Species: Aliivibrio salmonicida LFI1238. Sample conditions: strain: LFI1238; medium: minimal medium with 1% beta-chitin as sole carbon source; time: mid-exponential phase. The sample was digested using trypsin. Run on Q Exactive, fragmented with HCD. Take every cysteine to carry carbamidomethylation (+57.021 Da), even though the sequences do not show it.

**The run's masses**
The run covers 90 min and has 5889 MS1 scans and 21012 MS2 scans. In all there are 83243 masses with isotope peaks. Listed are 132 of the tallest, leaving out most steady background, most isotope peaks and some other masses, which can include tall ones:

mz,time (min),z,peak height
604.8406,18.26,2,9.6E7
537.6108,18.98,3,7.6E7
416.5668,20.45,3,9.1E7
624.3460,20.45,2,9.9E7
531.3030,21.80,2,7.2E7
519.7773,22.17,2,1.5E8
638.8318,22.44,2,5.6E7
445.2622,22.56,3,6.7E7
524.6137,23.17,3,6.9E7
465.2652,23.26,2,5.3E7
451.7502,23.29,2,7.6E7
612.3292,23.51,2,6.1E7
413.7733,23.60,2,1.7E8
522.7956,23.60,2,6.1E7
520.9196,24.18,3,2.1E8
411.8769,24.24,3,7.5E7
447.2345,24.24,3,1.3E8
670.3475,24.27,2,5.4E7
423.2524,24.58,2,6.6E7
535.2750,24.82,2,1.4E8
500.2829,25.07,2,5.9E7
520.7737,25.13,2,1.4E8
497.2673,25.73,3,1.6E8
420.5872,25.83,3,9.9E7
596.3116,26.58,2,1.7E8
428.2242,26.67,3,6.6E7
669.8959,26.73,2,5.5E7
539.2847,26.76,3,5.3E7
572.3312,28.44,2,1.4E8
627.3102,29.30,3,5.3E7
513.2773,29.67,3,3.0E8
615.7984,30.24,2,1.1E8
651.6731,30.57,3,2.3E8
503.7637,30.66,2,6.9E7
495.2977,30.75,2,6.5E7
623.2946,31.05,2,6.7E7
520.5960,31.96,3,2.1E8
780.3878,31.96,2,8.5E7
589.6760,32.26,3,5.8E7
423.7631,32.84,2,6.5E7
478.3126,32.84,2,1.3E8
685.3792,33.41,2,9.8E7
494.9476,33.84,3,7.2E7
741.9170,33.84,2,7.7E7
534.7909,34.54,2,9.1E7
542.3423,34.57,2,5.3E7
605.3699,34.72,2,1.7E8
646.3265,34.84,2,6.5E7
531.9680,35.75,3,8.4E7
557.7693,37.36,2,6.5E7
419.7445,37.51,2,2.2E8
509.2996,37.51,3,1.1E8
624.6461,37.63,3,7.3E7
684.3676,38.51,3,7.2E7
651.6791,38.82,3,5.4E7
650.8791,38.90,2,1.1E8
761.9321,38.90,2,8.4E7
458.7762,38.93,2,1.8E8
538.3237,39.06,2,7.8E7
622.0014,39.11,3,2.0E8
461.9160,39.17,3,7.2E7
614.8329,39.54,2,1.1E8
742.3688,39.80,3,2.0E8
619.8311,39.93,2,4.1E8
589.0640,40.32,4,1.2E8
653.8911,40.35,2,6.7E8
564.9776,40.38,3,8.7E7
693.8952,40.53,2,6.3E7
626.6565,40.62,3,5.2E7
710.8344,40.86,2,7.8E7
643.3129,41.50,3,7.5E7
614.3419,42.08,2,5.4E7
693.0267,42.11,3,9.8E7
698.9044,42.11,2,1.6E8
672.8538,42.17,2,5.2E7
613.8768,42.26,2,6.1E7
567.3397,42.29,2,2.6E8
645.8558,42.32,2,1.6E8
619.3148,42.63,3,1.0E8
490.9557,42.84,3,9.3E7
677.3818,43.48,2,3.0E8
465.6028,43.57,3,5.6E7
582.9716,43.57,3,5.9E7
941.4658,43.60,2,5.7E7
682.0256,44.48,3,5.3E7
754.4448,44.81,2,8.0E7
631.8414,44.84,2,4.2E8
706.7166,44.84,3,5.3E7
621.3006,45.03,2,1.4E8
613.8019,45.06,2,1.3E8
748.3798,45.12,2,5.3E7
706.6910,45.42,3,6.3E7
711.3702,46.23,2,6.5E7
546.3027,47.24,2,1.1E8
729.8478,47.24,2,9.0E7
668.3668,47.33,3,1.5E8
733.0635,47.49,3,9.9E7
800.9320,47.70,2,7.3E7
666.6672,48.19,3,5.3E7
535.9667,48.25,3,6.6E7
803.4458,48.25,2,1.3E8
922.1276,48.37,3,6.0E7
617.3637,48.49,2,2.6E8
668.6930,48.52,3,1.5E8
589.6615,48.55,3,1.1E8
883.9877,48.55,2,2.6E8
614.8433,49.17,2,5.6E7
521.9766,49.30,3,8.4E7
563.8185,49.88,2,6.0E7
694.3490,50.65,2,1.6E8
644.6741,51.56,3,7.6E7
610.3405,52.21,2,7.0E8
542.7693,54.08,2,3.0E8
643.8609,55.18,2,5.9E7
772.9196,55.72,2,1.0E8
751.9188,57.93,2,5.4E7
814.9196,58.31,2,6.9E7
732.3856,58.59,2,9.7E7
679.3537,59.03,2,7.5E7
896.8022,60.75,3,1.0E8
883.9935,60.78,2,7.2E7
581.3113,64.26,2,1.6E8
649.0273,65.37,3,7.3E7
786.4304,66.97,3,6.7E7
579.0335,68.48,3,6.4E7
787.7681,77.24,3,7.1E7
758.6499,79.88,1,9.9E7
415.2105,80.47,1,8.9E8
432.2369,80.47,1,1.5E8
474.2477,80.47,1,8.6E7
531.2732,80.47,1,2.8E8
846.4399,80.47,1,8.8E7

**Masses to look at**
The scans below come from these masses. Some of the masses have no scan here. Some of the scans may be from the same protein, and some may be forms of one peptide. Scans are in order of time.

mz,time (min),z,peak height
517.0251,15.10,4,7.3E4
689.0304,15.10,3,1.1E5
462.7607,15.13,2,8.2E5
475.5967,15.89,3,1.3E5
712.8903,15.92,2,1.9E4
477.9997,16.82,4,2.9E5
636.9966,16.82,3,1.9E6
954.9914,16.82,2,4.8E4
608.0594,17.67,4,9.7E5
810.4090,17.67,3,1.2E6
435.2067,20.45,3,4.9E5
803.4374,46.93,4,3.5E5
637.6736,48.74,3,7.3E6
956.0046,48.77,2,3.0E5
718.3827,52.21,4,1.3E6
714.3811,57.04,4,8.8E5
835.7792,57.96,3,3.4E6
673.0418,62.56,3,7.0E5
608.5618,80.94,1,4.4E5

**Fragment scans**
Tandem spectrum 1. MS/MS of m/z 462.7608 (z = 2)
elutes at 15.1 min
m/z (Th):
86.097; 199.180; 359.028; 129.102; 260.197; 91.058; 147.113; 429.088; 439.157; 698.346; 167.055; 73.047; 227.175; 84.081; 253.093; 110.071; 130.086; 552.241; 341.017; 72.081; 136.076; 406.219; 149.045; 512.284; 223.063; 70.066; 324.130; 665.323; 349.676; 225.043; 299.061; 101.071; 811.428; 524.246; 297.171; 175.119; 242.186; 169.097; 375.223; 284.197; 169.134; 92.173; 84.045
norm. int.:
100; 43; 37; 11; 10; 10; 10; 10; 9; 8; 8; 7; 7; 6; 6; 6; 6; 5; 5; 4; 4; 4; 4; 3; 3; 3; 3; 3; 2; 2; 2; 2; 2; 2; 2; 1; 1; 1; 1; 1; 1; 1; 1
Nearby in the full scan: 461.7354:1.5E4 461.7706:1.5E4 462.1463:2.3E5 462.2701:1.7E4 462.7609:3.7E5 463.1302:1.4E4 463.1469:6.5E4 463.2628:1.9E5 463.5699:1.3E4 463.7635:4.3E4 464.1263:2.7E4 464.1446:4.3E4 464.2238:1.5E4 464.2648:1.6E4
Ranked matches:
#1 LLGEHDIK, confident
Protein: Dihydrolipoyllysine-residue succinyltransferase component of 2-oxoglutarate dehydrogenase complex (sucB, B6EHV5)
Peak labels:
147.11,y(1)+
260.20,y(2)+
375.22,y(3)+
512.28,y(4)+
698.35,y(6)+
349.68,y(6)++
811.43,y(7)+
406.22,y(7)++
227.18,b(2)+
284.20,b(3)+
665.32,b(6)+
129.10,y(1)-H2O+
130.09,y(1)-NH3+
242.19,y(2)-H2O+
199.18,a(2)+
253.09,HD internal
324.13,GEH internal
439.16,GEHD internal
84.05,imm E-H2O
84.08,imm K-NH3
86.10,imm L/I
110.07,imm H

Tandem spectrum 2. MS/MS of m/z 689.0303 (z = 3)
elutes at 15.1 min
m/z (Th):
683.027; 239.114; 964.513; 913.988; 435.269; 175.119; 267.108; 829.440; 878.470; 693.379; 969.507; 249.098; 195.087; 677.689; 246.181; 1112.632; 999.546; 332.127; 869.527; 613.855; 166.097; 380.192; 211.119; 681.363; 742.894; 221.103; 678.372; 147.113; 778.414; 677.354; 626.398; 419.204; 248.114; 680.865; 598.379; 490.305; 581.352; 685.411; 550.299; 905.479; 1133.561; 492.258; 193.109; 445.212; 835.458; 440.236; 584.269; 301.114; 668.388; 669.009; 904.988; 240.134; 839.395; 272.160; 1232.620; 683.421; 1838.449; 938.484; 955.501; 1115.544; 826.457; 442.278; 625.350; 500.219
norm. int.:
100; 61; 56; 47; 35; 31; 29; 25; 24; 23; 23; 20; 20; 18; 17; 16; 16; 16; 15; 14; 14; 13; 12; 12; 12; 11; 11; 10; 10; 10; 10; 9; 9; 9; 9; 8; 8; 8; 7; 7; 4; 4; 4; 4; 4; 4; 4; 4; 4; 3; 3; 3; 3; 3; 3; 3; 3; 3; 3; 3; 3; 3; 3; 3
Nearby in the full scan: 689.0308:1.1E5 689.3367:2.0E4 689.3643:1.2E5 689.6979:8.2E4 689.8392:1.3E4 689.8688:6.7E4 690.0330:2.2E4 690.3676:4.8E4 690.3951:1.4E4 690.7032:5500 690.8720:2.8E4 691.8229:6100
Ranked matches:
#1 HTASLAEEKNDALSPAVRR, confident
Protein: Dihydrolipoyllysine-residue succinyltransferase component of 2-oxoglutarate dehydrogenase complex (sucB, B6EHV5)
Peak labels:
175.12,y(1)+
598.38,y(5)+
685.41,y(6)+
869.53,y(8)+
435.27,y(8)++
613.86,y(11)++
678.37,y(12)++
742.89,y(13)++
778.41,y(14)++
878.47,y(16)++
913.99,y(17)++
964.51,y(18)++
239.11,b(2)+
839.40,b(8)+
581.35,y(5)-NH3+
668.39,y(6)-NH3+
904.99,y(17)-H2O++
905.48,y(17)-NH3++
955.50,y(18)-H2O++
221.10,b(2)-H2O+
492.26,b(5)-H2O+
211.12,a(2)+
683.03,precursor-H2O+++
272.16,ASL internal
301.11,NDA internal
Probable co-eluting peptide: EHLGLPNKEDVK/2 at m/z 689.87, with y(1)+ 147.11, y(2)+ 246.18, b(2)+ 267.11, b(3)+ 380.19, b(5)+ 550.30, y(7)+ 829.44, y(9)+ 999.55, y(10)+ 1112.63, b(10)+ 1133.56, b(11)+ 1232.62

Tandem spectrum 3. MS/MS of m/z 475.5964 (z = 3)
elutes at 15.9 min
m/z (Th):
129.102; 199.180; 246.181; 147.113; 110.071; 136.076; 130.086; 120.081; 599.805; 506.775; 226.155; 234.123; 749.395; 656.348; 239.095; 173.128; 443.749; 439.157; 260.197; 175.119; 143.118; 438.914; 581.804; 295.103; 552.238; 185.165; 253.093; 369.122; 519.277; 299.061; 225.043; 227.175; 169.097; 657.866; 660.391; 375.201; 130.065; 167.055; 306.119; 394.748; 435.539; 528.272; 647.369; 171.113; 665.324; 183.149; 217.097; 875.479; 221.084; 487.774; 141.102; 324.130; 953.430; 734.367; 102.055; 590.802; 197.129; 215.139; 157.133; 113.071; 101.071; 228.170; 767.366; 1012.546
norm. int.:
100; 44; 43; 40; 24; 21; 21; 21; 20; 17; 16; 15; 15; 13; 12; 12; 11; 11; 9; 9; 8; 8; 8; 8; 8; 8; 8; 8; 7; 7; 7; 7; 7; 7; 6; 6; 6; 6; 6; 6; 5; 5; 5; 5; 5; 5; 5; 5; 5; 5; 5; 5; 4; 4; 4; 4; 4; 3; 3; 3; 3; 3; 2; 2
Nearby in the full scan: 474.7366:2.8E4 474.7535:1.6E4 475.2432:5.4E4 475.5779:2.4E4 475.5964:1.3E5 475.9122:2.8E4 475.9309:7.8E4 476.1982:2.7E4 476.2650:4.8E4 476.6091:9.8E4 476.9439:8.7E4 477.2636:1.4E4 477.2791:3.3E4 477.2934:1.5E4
Relative to scan 1, the neutral mass is about 500.26 Da heavier. The peaks in common include that scan's b(2)+, b(6)+ and y(1)+. Moved by the same mass, divided by the ion's charge: that scan's y(3)+ to 875.48 (y(8)+ here), y(4)+ to 1012.55 (y(9)+ here), y(6)++ to 599.81 (y(11)++ here), y(7)++ to 656.35 (y(12)++ here).
Ranked matches:
#1 LLGEHDIKASDVK, confident
Protein: Dihydrolipoyllysine-residue succinyltransferase component of 2-oxoglutarate dehydrogenase complex (sucB, B6EHV5)
Peak labels:
147.11,y(1)+
246.18,y(2)+
519.28,y(5)+
647.37,y(6)+
875.48,y(8)+
1012.55,y(9)+
506.78,y(9)++
599.81,y(11)++
656.35,y(12)++
227.18,b(2)+
665.32,b(6)+
129.10,y(1)-H2O+
130.09,y(1)-NH3+
228.17,y(2)-H2O+
590.80,y(11)-H2O++
199.18,a(2)+
306.12,GEH-H2O internal
324.13,GEH internal
439.16,GEHD internal
102.06,imm E
110.07,imm H

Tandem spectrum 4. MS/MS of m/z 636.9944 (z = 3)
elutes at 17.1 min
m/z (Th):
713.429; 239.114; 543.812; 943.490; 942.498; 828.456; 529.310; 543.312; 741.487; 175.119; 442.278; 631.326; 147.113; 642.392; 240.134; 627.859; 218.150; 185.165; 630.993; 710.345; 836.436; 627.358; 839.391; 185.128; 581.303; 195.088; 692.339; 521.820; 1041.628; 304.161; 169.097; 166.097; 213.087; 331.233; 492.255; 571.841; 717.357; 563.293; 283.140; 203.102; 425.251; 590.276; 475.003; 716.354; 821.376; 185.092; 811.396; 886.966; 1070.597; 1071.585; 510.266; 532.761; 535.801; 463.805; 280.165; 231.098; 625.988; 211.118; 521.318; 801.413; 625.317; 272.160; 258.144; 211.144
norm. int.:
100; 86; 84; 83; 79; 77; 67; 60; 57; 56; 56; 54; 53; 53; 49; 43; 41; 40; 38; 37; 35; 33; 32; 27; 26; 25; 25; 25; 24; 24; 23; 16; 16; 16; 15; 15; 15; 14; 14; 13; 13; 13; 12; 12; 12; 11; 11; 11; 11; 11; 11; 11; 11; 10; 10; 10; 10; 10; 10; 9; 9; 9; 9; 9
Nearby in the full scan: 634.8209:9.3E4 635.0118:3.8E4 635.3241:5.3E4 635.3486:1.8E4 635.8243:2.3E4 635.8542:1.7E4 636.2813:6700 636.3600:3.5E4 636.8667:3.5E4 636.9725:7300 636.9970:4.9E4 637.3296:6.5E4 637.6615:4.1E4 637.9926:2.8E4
Against scan 2, this peptide measures about 156.11 Da lighter. The peaks in common include scan 2's b(2)+, b(8)+ and y(1)+. Moved by the same mass, divided by the ion's charge: scan 2's y(5)+ to 442.28 (y(4)+ here), y(6)+ to 529.31 (y(5)+ here), y(8)+ to 713.43 (y(7)+ here), y(11)++ to 535.80 (y(10)++ here).
Ranked matches:
#1 HTASLAEEKNDALSPAVR, fairly confident
Protein: Dihydrolipoyllysine-residue succinyltransferase component of 2-oxoglutarate dehydrogenase complex (sucB, B6EHV5)
Peak labels:
175.12,y(1)+
442.28,y(4)+
529.31,y(5)+
642.39,y(6)+
713.43,y(7)+
828.46,y(8)+
942.50,y(9)+
1070.60,y(10)+
535.80,y(10)++
239.11,b(2)+
510.27,b(5)+
581.30,b(6)+
710.35,b(7)+
839.39,b(8)+
425.25,y(4)-NH3+
492.26,b(5)-H2O+
563.29,b(6)-H2O+
692.34,b(7)-H2O+
821.38,b(8)-H2O+
211.12,a(2)+
811.40,a(8)+
630.99,precursor-H2O+++
631.33,precursor-NH3+++
169.10,PA internal
185.09,SP internal
185.13,LA internal
240.13,EK-H2O internal
258.14,EK internal
272.16,ASL internal

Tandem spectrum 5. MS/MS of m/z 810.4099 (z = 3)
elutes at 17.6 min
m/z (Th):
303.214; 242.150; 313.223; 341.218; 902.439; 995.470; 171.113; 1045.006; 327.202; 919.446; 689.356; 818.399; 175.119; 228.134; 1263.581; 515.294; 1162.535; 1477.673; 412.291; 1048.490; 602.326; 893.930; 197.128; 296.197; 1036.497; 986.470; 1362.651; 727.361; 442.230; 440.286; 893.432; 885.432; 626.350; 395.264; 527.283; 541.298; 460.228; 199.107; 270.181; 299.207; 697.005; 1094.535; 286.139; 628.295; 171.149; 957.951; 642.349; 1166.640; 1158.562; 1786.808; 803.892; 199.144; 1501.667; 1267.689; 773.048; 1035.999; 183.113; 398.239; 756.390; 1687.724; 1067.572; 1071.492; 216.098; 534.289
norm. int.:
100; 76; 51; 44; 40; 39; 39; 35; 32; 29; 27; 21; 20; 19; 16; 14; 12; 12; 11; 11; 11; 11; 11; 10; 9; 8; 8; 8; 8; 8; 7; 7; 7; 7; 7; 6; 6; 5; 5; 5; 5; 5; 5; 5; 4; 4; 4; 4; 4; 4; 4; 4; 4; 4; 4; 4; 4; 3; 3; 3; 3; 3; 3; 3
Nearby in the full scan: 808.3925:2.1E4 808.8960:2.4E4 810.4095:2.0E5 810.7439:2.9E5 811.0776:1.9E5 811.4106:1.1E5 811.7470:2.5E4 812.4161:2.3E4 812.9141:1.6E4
Ranked matches:
#1 LGAVVGEPTKDVTNETESSPDKR, confident
Protein: Dihydrolipoyllysine-residue succinyltransferase component of 2-oxoglutarate dehydrogenase complex (sucB, B6EHV5)
Peak labels:
175.12,y(1)+
303.21,y(2)+
515.29,y(4)+
602.33,y(5)+
689.36,y(6)+
818.40,y(7)+
919.45,y(8)+
460.23,y(8)++
1048.49,y(9)+
1162.54,y(10)+
1263.58,y(11)+
1362.65,y(12)+
1477.67,y(13)+
902.44,y(16)++
995.47,y(18)++
1045.01,y(19)++
1094.54,y(20)++
1158.56,y(22)++
171.11,b(2)+
242.15,b(3)+
341.22,b(4)+
440.29,b(5)+
626.35,b(7)+
1067.57,b(11)+
534.29,b(11)++
1166.64,b(12)+
1267.69,b(13)+
893.43,y(16)-H2O++
893.93,y(16)-NH3++
986.47,y(18)-H2O++
1036.00,y(19)-H2O++
1036.50,y(19)-NH3++
313.22,a(4)+
412.29,a(5)+
171.15,VV-CO internal
199.11,PT internal
199.14,VV internal
216.10,TN internal
228.13,GAV internal
270.18,AVV internal
286.14,VGE internal
327.20,PTK internal
442.23,PTKD internal
541.30,PTKDV internal
642.35,PTKDVT internal

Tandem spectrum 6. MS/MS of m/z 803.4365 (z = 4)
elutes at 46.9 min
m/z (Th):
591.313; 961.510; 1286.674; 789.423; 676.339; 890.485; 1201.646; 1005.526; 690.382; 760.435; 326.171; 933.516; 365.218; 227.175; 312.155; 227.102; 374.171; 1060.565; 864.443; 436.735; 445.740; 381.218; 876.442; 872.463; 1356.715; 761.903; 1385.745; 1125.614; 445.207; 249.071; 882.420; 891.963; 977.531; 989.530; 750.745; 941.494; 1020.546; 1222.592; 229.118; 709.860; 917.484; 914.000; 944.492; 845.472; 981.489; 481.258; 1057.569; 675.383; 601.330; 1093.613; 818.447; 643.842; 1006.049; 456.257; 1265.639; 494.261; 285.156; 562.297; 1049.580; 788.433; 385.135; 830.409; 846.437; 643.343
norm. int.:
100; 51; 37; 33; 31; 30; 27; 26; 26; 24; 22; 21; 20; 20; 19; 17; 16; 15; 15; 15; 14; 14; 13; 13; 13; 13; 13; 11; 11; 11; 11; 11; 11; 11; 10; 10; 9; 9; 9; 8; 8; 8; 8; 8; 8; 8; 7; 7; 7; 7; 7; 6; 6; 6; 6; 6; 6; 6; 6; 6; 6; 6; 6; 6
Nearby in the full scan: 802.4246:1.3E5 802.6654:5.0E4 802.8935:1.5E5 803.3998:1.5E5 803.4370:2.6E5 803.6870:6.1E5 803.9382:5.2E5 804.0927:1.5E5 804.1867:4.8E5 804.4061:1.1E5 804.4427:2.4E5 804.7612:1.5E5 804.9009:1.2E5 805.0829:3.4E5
Ranked matches:
#1 ALRDYGITAPIDVHLM(ox)VKPVDSIVPEFAK, confident
Protein: Ribulose-phosphate 3-epimerase (rpe, B6EM47)
Peak labels:
365.22,y(3)+
494.26,y(4)+
591.31,y(5)+
690.38,y(6)+
1005.53,y(9)+
1201.65,y(11)+
601.33,y(11)++
788.43,y(14)++
1020.55,y(18)++
1125.61,y(20)++
750.75,y(20)+++
456.26,b(4)+
676.34,b(6)+
789.42,b(7)+
445.74,b(8)++
961.51,b(9)+
481.26,b(9)++
1286.67,b(12)+
643.84,b(12)++
1385.75,b(13)+
761.90,b(14)++
818.45,b(15)++
891.96,b(16)++
941.49,b(17)++
1093.61,y(20)-CH4SO++
872.46,b(8)-H2O+
436.74,b(8)-H2O++
944.49,b(9)-NH3+
933.52,a(9)+
227.10,PE internal
229.12,ID internal
312.16,PVD internal
326.17,PID internal
374.17,PEF internal
445.21,PEFA internal
562.30,PIDVH internal
675.38,PIDVHL internal

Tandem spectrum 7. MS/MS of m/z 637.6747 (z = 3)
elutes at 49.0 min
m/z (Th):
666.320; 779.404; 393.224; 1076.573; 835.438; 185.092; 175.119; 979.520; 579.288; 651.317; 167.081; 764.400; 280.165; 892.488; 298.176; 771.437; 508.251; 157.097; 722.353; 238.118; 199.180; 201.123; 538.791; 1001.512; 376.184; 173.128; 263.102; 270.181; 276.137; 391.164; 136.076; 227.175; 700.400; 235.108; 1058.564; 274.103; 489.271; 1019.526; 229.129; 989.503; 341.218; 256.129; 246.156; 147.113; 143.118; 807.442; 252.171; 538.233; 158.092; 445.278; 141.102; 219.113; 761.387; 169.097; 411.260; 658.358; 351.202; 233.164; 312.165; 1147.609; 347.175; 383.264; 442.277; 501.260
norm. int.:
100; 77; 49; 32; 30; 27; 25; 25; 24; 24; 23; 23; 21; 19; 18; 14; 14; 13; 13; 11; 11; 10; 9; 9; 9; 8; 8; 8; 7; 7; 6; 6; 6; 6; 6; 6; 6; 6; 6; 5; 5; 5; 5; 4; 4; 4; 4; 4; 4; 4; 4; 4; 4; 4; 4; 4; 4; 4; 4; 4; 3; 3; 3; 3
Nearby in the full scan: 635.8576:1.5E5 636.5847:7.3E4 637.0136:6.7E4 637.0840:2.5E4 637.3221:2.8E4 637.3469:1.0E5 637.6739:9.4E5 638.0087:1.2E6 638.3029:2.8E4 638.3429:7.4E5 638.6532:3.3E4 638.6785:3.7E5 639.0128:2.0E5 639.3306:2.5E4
Ranked matches:
#1 M(ox)KDFLIAPSILSADFAR, confident
Protein: Ribulose-phosphate 3-epimerase (rpe, B6EM47)
Peak labels:
175.12,y(1)+
246.16,y(2)+
393.22,y(3)+
508.25,y(4)+
579.29,y(5)+
666.32,y(6)+
779.40,y(7)+
892.49,y(8)+
979.52,y(9)+
1076.57,y(10)+
538.79,y(10)++
1147.61,y(11)+
276.14,b(2)+
391.16,b(3)+
538.23,b(4)+
651.32,b(5)+
764.40,b(6)+
835.44,b(7)+
1019.53,b(9)+
158.09,y(1)-NH3+
229.13,y(2)-NH3+
761.39,y(7)-H2O+
1058.56,y(10)-H2O+
700.40,b(6)-CH4SO+
771.44,b(7)-CH4SO+
1001.51,b(9)-H2O+
501.26,b(9)-H2O++
658.36,b(12)-NH3++
807.44,a(7)+
141.10,AP-CO internal
157.10,PS-CO internal
167.08,PS-H2O internal
169.10,AP internal
173.13,SI-CO internal
185.09,PS internal
199.18,LI-CO internal
201.12,SI internal
219.11,FA internal
227.18,LI internal
235.11,DF-CO internal
238.12,APS-H2O internal
256.13,APS internal
263.10,DF internal
274.10,SAD internal
280.17,PSI-H2O internal
298.18,PSI internal
376.18,DFL internal
411.26,PSIL internal
445.28,FLIA internal
489.27,DFLI internal

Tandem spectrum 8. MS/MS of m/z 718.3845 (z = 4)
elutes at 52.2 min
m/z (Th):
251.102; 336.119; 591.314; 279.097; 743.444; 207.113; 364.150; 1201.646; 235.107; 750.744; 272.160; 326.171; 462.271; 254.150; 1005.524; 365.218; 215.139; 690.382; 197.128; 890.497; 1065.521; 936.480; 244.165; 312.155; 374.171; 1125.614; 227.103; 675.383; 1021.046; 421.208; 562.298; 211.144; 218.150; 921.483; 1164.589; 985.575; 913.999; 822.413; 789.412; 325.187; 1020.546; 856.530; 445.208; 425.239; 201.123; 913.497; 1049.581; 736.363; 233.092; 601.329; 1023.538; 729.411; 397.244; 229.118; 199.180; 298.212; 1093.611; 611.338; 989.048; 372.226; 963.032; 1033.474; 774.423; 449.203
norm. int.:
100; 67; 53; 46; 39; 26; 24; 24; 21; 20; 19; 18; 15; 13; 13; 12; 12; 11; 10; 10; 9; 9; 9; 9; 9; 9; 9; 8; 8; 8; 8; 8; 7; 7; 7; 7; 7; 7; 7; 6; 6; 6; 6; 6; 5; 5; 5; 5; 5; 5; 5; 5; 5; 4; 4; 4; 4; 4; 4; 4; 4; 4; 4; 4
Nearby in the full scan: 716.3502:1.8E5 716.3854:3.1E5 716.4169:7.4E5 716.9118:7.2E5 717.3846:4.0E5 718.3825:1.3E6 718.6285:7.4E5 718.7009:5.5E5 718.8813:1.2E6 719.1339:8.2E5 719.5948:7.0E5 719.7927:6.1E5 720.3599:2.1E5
Relative to scan 6, this peptide measures about 340.21 Da lighter. Shared peaks include that scan's y(5)+, y(6)+, y(9)+, y(11)+, y(11)++, y(18)++, y(20)++ and y(20)+++.
Ranked matches:
#1 DYGITAPIDVHLM(ox)VKPVDSIVPEFAK, confident
Protein: Ribulose-phosphate 3-epimerase (rpe, B6EM47)
Peak labels:
218.15,y(2)+
365.22,y(3)+
591.31,y(5)+
690.38,y(6)+
890.50,y(8)+
1005.52,y(9)+
1201.65,y(11)+
601.33,y(11)++
913.50,y(16)++
963.03,y(17)++
1020.55,y(18)++
1125.61,y(20)++
750.74,y(20)+++
774.42,y(21)+++
279.10,b(2)+
336.12,b(3)+
449.20,b(4)+
201.12,y(2)-NH3+
1093.61,y(20)-CH4SO++
251.10,a(2)+
421.21,a(4)+
197.13,PV internal
211.14,PI internal
215.14,IT internal
227.10,PE internal
229.12,ID internal
254.15,GIT-H2O internal
272.16,GIT internal
312.16,PVD internal
326.17,PID internal
374.17,PEF internal
397.24,SIVP internal
425.24,PIDV internal
445.21,PEFA internal
562.30,PIDVH internal
611.34,PVDSIV internal
675.38,PIDVHL internal
914.00,y(16)++ 13C
1021.05,y(18)++ 13C

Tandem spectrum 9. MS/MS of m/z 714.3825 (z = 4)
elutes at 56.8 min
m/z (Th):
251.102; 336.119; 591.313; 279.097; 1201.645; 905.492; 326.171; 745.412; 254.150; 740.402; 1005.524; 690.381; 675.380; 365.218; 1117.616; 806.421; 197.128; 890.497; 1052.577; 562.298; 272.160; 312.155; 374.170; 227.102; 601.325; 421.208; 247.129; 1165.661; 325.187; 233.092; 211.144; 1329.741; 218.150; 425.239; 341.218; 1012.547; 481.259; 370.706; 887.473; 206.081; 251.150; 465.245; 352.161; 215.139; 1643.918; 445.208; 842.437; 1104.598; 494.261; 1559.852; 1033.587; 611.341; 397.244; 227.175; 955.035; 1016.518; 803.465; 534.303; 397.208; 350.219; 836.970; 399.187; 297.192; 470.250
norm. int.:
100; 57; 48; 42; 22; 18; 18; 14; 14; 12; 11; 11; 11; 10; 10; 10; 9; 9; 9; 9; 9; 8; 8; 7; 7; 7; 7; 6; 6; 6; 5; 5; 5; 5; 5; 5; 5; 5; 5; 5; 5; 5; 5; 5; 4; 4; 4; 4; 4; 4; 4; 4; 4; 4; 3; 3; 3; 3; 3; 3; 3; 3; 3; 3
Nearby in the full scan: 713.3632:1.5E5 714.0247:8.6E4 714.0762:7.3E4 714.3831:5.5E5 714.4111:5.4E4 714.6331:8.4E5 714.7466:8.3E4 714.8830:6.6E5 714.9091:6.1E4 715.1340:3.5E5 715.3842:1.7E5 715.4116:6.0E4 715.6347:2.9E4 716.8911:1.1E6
Compared with scan 8, the neutral mass is about 16.01 Da lighter. Recurring here: that scan's y(2)+, y(3)+, y(5)+, y(6)+, y(8)+, y(9)+, y(11)+ and y(11)++. Shifted by that mass, divided by the ion's charge: scan 8's y(16)++ to 905.49, y(17)++ to 955.04, y(18)++ to 1012.55, y(20)++ to 1117.62, y(20)+++ to 745.41.
Ranked matches:
#1 DYGITAPIDVHLMVKPVDSIVPEFAK, confident
Protein: Ribulose-phosphate 3-epimerase (rpe, B6EM47)
Peak labels:
218.15,y(2)+
365.22,y(3)+
494.26,y(4)+
591.31,y(5)+
690.38,y(6)+
803.47,y(7)+
890.50,y(8)+
1005.52,y(9)+
1104.60,y(10)+
1201.65,y(11)+
601.33,y(11)++
1329.74,y(12)+
1559.85,y(14)+
836.97,y(15)++
905.49,y(16)++
955.04,y(17)++
1012.55,y(18)++
1117.62,y(20)++
745.41,y(20)+++
279.10,b(2)+
336.12,b(3)+
251.10,a(2)+
197.13,PV internal
211.14,PI internal
215.14,IT internal
227.10,PE internal
251.15,HL internal
254.15,GIT-H2O internal
272.16,GIT internal
312.16,PVD internal
326.17,PID internal
350.22,VHL internal
352.16,DVH internal
374.17,PEF internal
397.21,APID internal
397.24,SIVP internal
399.19,PVDS internal
425.24,PIDV internal
445.21,PEFA internal
465.25,IDVH internal
481.26,VHLM internal
562.30,PIDVH internal
611.34,PVDSIV internal
675.38,PIDVHL internal

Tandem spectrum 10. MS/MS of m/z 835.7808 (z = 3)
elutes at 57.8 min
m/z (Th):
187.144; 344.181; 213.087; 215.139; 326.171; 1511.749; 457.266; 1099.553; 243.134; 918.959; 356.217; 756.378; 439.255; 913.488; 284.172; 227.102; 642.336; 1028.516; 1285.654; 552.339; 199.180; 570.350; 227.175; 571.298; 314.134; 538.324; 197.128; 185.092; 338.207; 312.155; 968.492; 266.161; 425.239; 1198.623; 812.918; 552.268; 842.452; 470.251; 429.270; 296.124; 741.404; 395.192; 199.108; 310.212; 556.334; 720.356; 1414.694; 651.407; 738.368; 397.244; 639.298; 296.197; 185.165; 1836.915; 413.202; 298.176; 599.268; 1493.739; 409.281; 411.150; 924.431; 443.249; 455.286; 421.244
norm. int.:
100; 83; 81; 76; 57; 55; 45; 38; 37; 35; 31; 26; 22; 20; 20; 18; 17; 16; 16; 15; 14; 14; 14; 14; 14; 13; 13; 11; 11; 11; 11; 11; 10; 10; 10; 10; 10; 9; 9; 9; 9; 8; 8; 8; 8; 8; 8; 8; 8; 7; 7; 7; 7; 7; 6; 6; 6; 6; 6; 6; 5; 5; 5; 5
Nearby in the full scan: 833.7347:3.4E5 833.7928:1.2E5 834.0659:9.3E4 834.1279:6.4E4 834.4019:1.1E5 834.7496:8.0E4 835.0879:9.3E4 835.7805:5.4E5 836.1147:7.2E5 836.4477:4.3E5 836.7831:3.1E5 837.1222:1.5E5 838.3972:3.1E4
Ranked matches:
#1 TIEILVPDLPESVADATVATWHK, confident
Protein: Dihydrolipoyllysine-residue succinyltransferase component of 2-oxoglutarate dehydrogenase complex (sucB, B6EHV5)
Peak labels:
284.17,y(2)+
470.25,y(3)+
571.30,y(4)+
642.34,y(5)+
741.40,y(6)+
842.45,y(7)+
913.49,y(8)+
1028.52,y(9)+
1099.55,y(10)+
1198.62,y(11)+
1285.65,y(12)+
1414.69,y(13)+
1511.75,y(14)+
756.38,y(14)++
812.92,y(15)++
1836.92,y(17)+
918.96,y(17)++
968.49,y(18)++
215.14,b(2)+
344.18,b(3)+
457.27,b(4)+
570.35,b(5)+
266.16,y(2)-H2O+
1493.74,y(14)-H2O+
197.13,b(2)-H2O+
326.17,b(3)-H2O+
439.26,b(4)-H2O+
552.34,b(5)-H2O+
651.41,b(6)-H2O+
187.14,a(2)+
429.27,a(4)+
185.09,PD-CO internal
199.11,PE-CO internal
199.18,IL-CO internal
213.09,PD internal
227.10,PE internal
227.18,IL internal
243.13,IE internal
296.12,PES-H2O internal
310.21,LVP internal
312.16,VPD internal
314.13,PES internal
338.21,IEI-H2O internal
356.22,IEI internal
413.20,PESV internal
425.24,LVPD internal
455.29,EILV internal
552.27,PDLPE internal
599.27,PESVAD internal
639.30,PDLPES internal

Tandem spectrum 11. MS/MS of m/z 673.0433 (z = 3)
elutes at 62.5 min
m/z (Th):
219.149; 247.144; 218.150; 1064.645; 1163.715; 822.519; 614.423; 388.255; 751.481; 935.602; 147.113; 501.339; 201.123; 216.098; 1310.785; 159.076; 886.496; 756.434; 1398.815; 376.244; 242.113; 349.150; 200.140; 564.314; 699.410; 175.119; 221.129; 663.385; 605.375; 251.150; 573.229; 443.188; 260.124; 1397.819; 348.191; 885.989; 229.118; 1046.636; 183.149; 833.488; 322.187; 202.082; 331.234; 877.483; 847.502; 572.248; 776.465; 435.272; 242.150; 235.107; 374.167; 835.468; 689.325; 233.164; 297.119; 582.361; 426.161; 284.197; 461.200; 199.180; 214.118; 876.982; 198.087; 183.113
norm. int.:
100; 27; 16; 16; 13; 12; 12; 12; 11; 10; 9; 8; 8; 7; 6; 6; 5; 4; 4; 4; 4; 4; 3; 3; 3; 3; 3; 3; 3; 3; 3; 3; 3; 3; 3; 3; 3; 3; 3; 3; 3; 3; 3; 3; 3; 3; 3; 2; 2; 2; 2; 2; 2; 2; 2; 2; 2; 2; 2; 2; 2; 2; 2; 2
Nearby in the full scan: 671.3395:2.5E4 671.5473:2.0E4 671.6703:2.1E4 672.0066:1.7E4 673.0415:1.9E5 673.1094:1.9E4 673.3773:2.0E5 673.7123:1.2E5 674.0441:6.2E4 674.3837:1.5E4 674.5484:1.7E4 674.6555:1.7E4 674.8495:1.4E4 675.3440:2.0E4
Ranked matches:
#1 FVTGTNSFVELAHLLGIAK, confident
Protein: Probable phage regulatory protein CI (VSAL_I1010, B6EIQ1)
Peak labels:
147.11,y(1)+
218.15,y(2)+
331.23,y(3)+
388.26,y(4)+
501.34,y(5)+
614.42,y(6)+
751.48,y(7)+
376.24,y(7)++
822.52,y(8)+
935.60,y(9)+
1064.65,y(10)+
1163.72,y(11)+
582.36,y(11)++
1310.79,y(12)+
1397.82,y(13)+
699.41,y(13)++
756.43,y(14)++
835.47,y(16)++
885.99,y(17)++
247.14,b(2)+
348.19,b(3)+
200.14,y(2)-H2O+
201.12,y(2)-NH3+
1046.64,y(10)-H2O+
876.98,y(17)-H2O++
877.48,y(17)-NH3++
689.33,b(7)-H2O+
219.15,a(2)+
159.08,TG internal
198.09,TN-H2O internal
202.08,NS internal
216.10,TN internal
229.12,VE internal
235.11,SF internal
242.11,TGT-H2O internal
242.15,GIA internal
251.15,HL internal
260.12,TGT internal
284.20,LLG internal
322.19,LAH internal
349.15,NSF internal
374.17,TGTN internal
435.27,LAHL internal
886.50,y(17)++ 13C
1398.82,y(13)+ 13C

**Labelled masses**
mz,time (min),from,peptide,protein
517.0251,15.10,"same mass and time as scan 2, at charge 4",HTASLAEEKNDALSPAVRR,sucB
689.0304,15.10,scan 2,HTASLAEEKNDALSPAVRR,sucB
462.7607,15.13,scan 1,LLGEHDIK,sucB
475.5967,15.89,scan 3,LLGEHDIKASDVK,sucB
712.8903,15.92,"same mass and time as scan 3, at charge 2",LLGEHDIKASDVK,sucB
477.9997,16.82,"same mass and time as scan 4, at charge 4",HTASLAEEKNDALSPAVR,sucB
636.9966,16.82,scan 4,HTASLAEEKNDALSPAVR,sucB
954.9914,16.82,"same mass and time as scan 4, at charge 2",HTASLAEEKNDALSPAVR,sucB
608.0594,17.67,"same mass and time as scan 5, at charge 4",LGAVVGEPTKDVTNETESSPDKR,sucB
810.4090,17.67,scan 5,LGAVVGEPTKDVTNETESSPDKR,sucB
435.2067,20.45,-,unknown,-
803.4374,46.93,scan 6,ALRDYGITAPIDVHLM(ox)VKPVDSIVPEFAK,rpe
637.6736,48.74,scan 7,M(ox)KDFLIAPSILSADFAR,rpe
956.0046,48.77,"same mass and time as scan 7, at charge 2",M(ox)KDFLIAPSILSADFAR,rpe
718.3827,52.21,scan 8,DYGITAPIDVHLM(ox)VKPVDSIVPEFAK,rpe
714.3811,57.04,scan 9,DYGITAPIDVHLMVKPVDSIVPEFAK,rpe
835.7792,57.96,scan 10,TIEILVPDLPESVADATVATWHK,sucB
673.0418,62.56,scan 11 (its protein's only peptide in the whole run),FVTGTNSFVELAHLLGIAK,Probable phage regulatory protein CI (B6EIQ1) (rests on one peptide)
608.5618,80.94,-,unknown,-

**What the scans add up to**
- Scans 1, 2, 3, 4, 5 and 10: 6 peptides of Dihydrolipoyllysine-residue succinyltransferase component of 2-oxoglutarate dehydrogenase complex (sucB, B6EHV5). These scans cover residues 2-24 and 78-132 of its 403 residues.
- Scans 6, 7, 8 and 9: 3 peptides of Ribulose-phosphate 3-epimerase (rpe, B6EM47). These scans cover residues 1-17 and 55-83 of its 225 residues.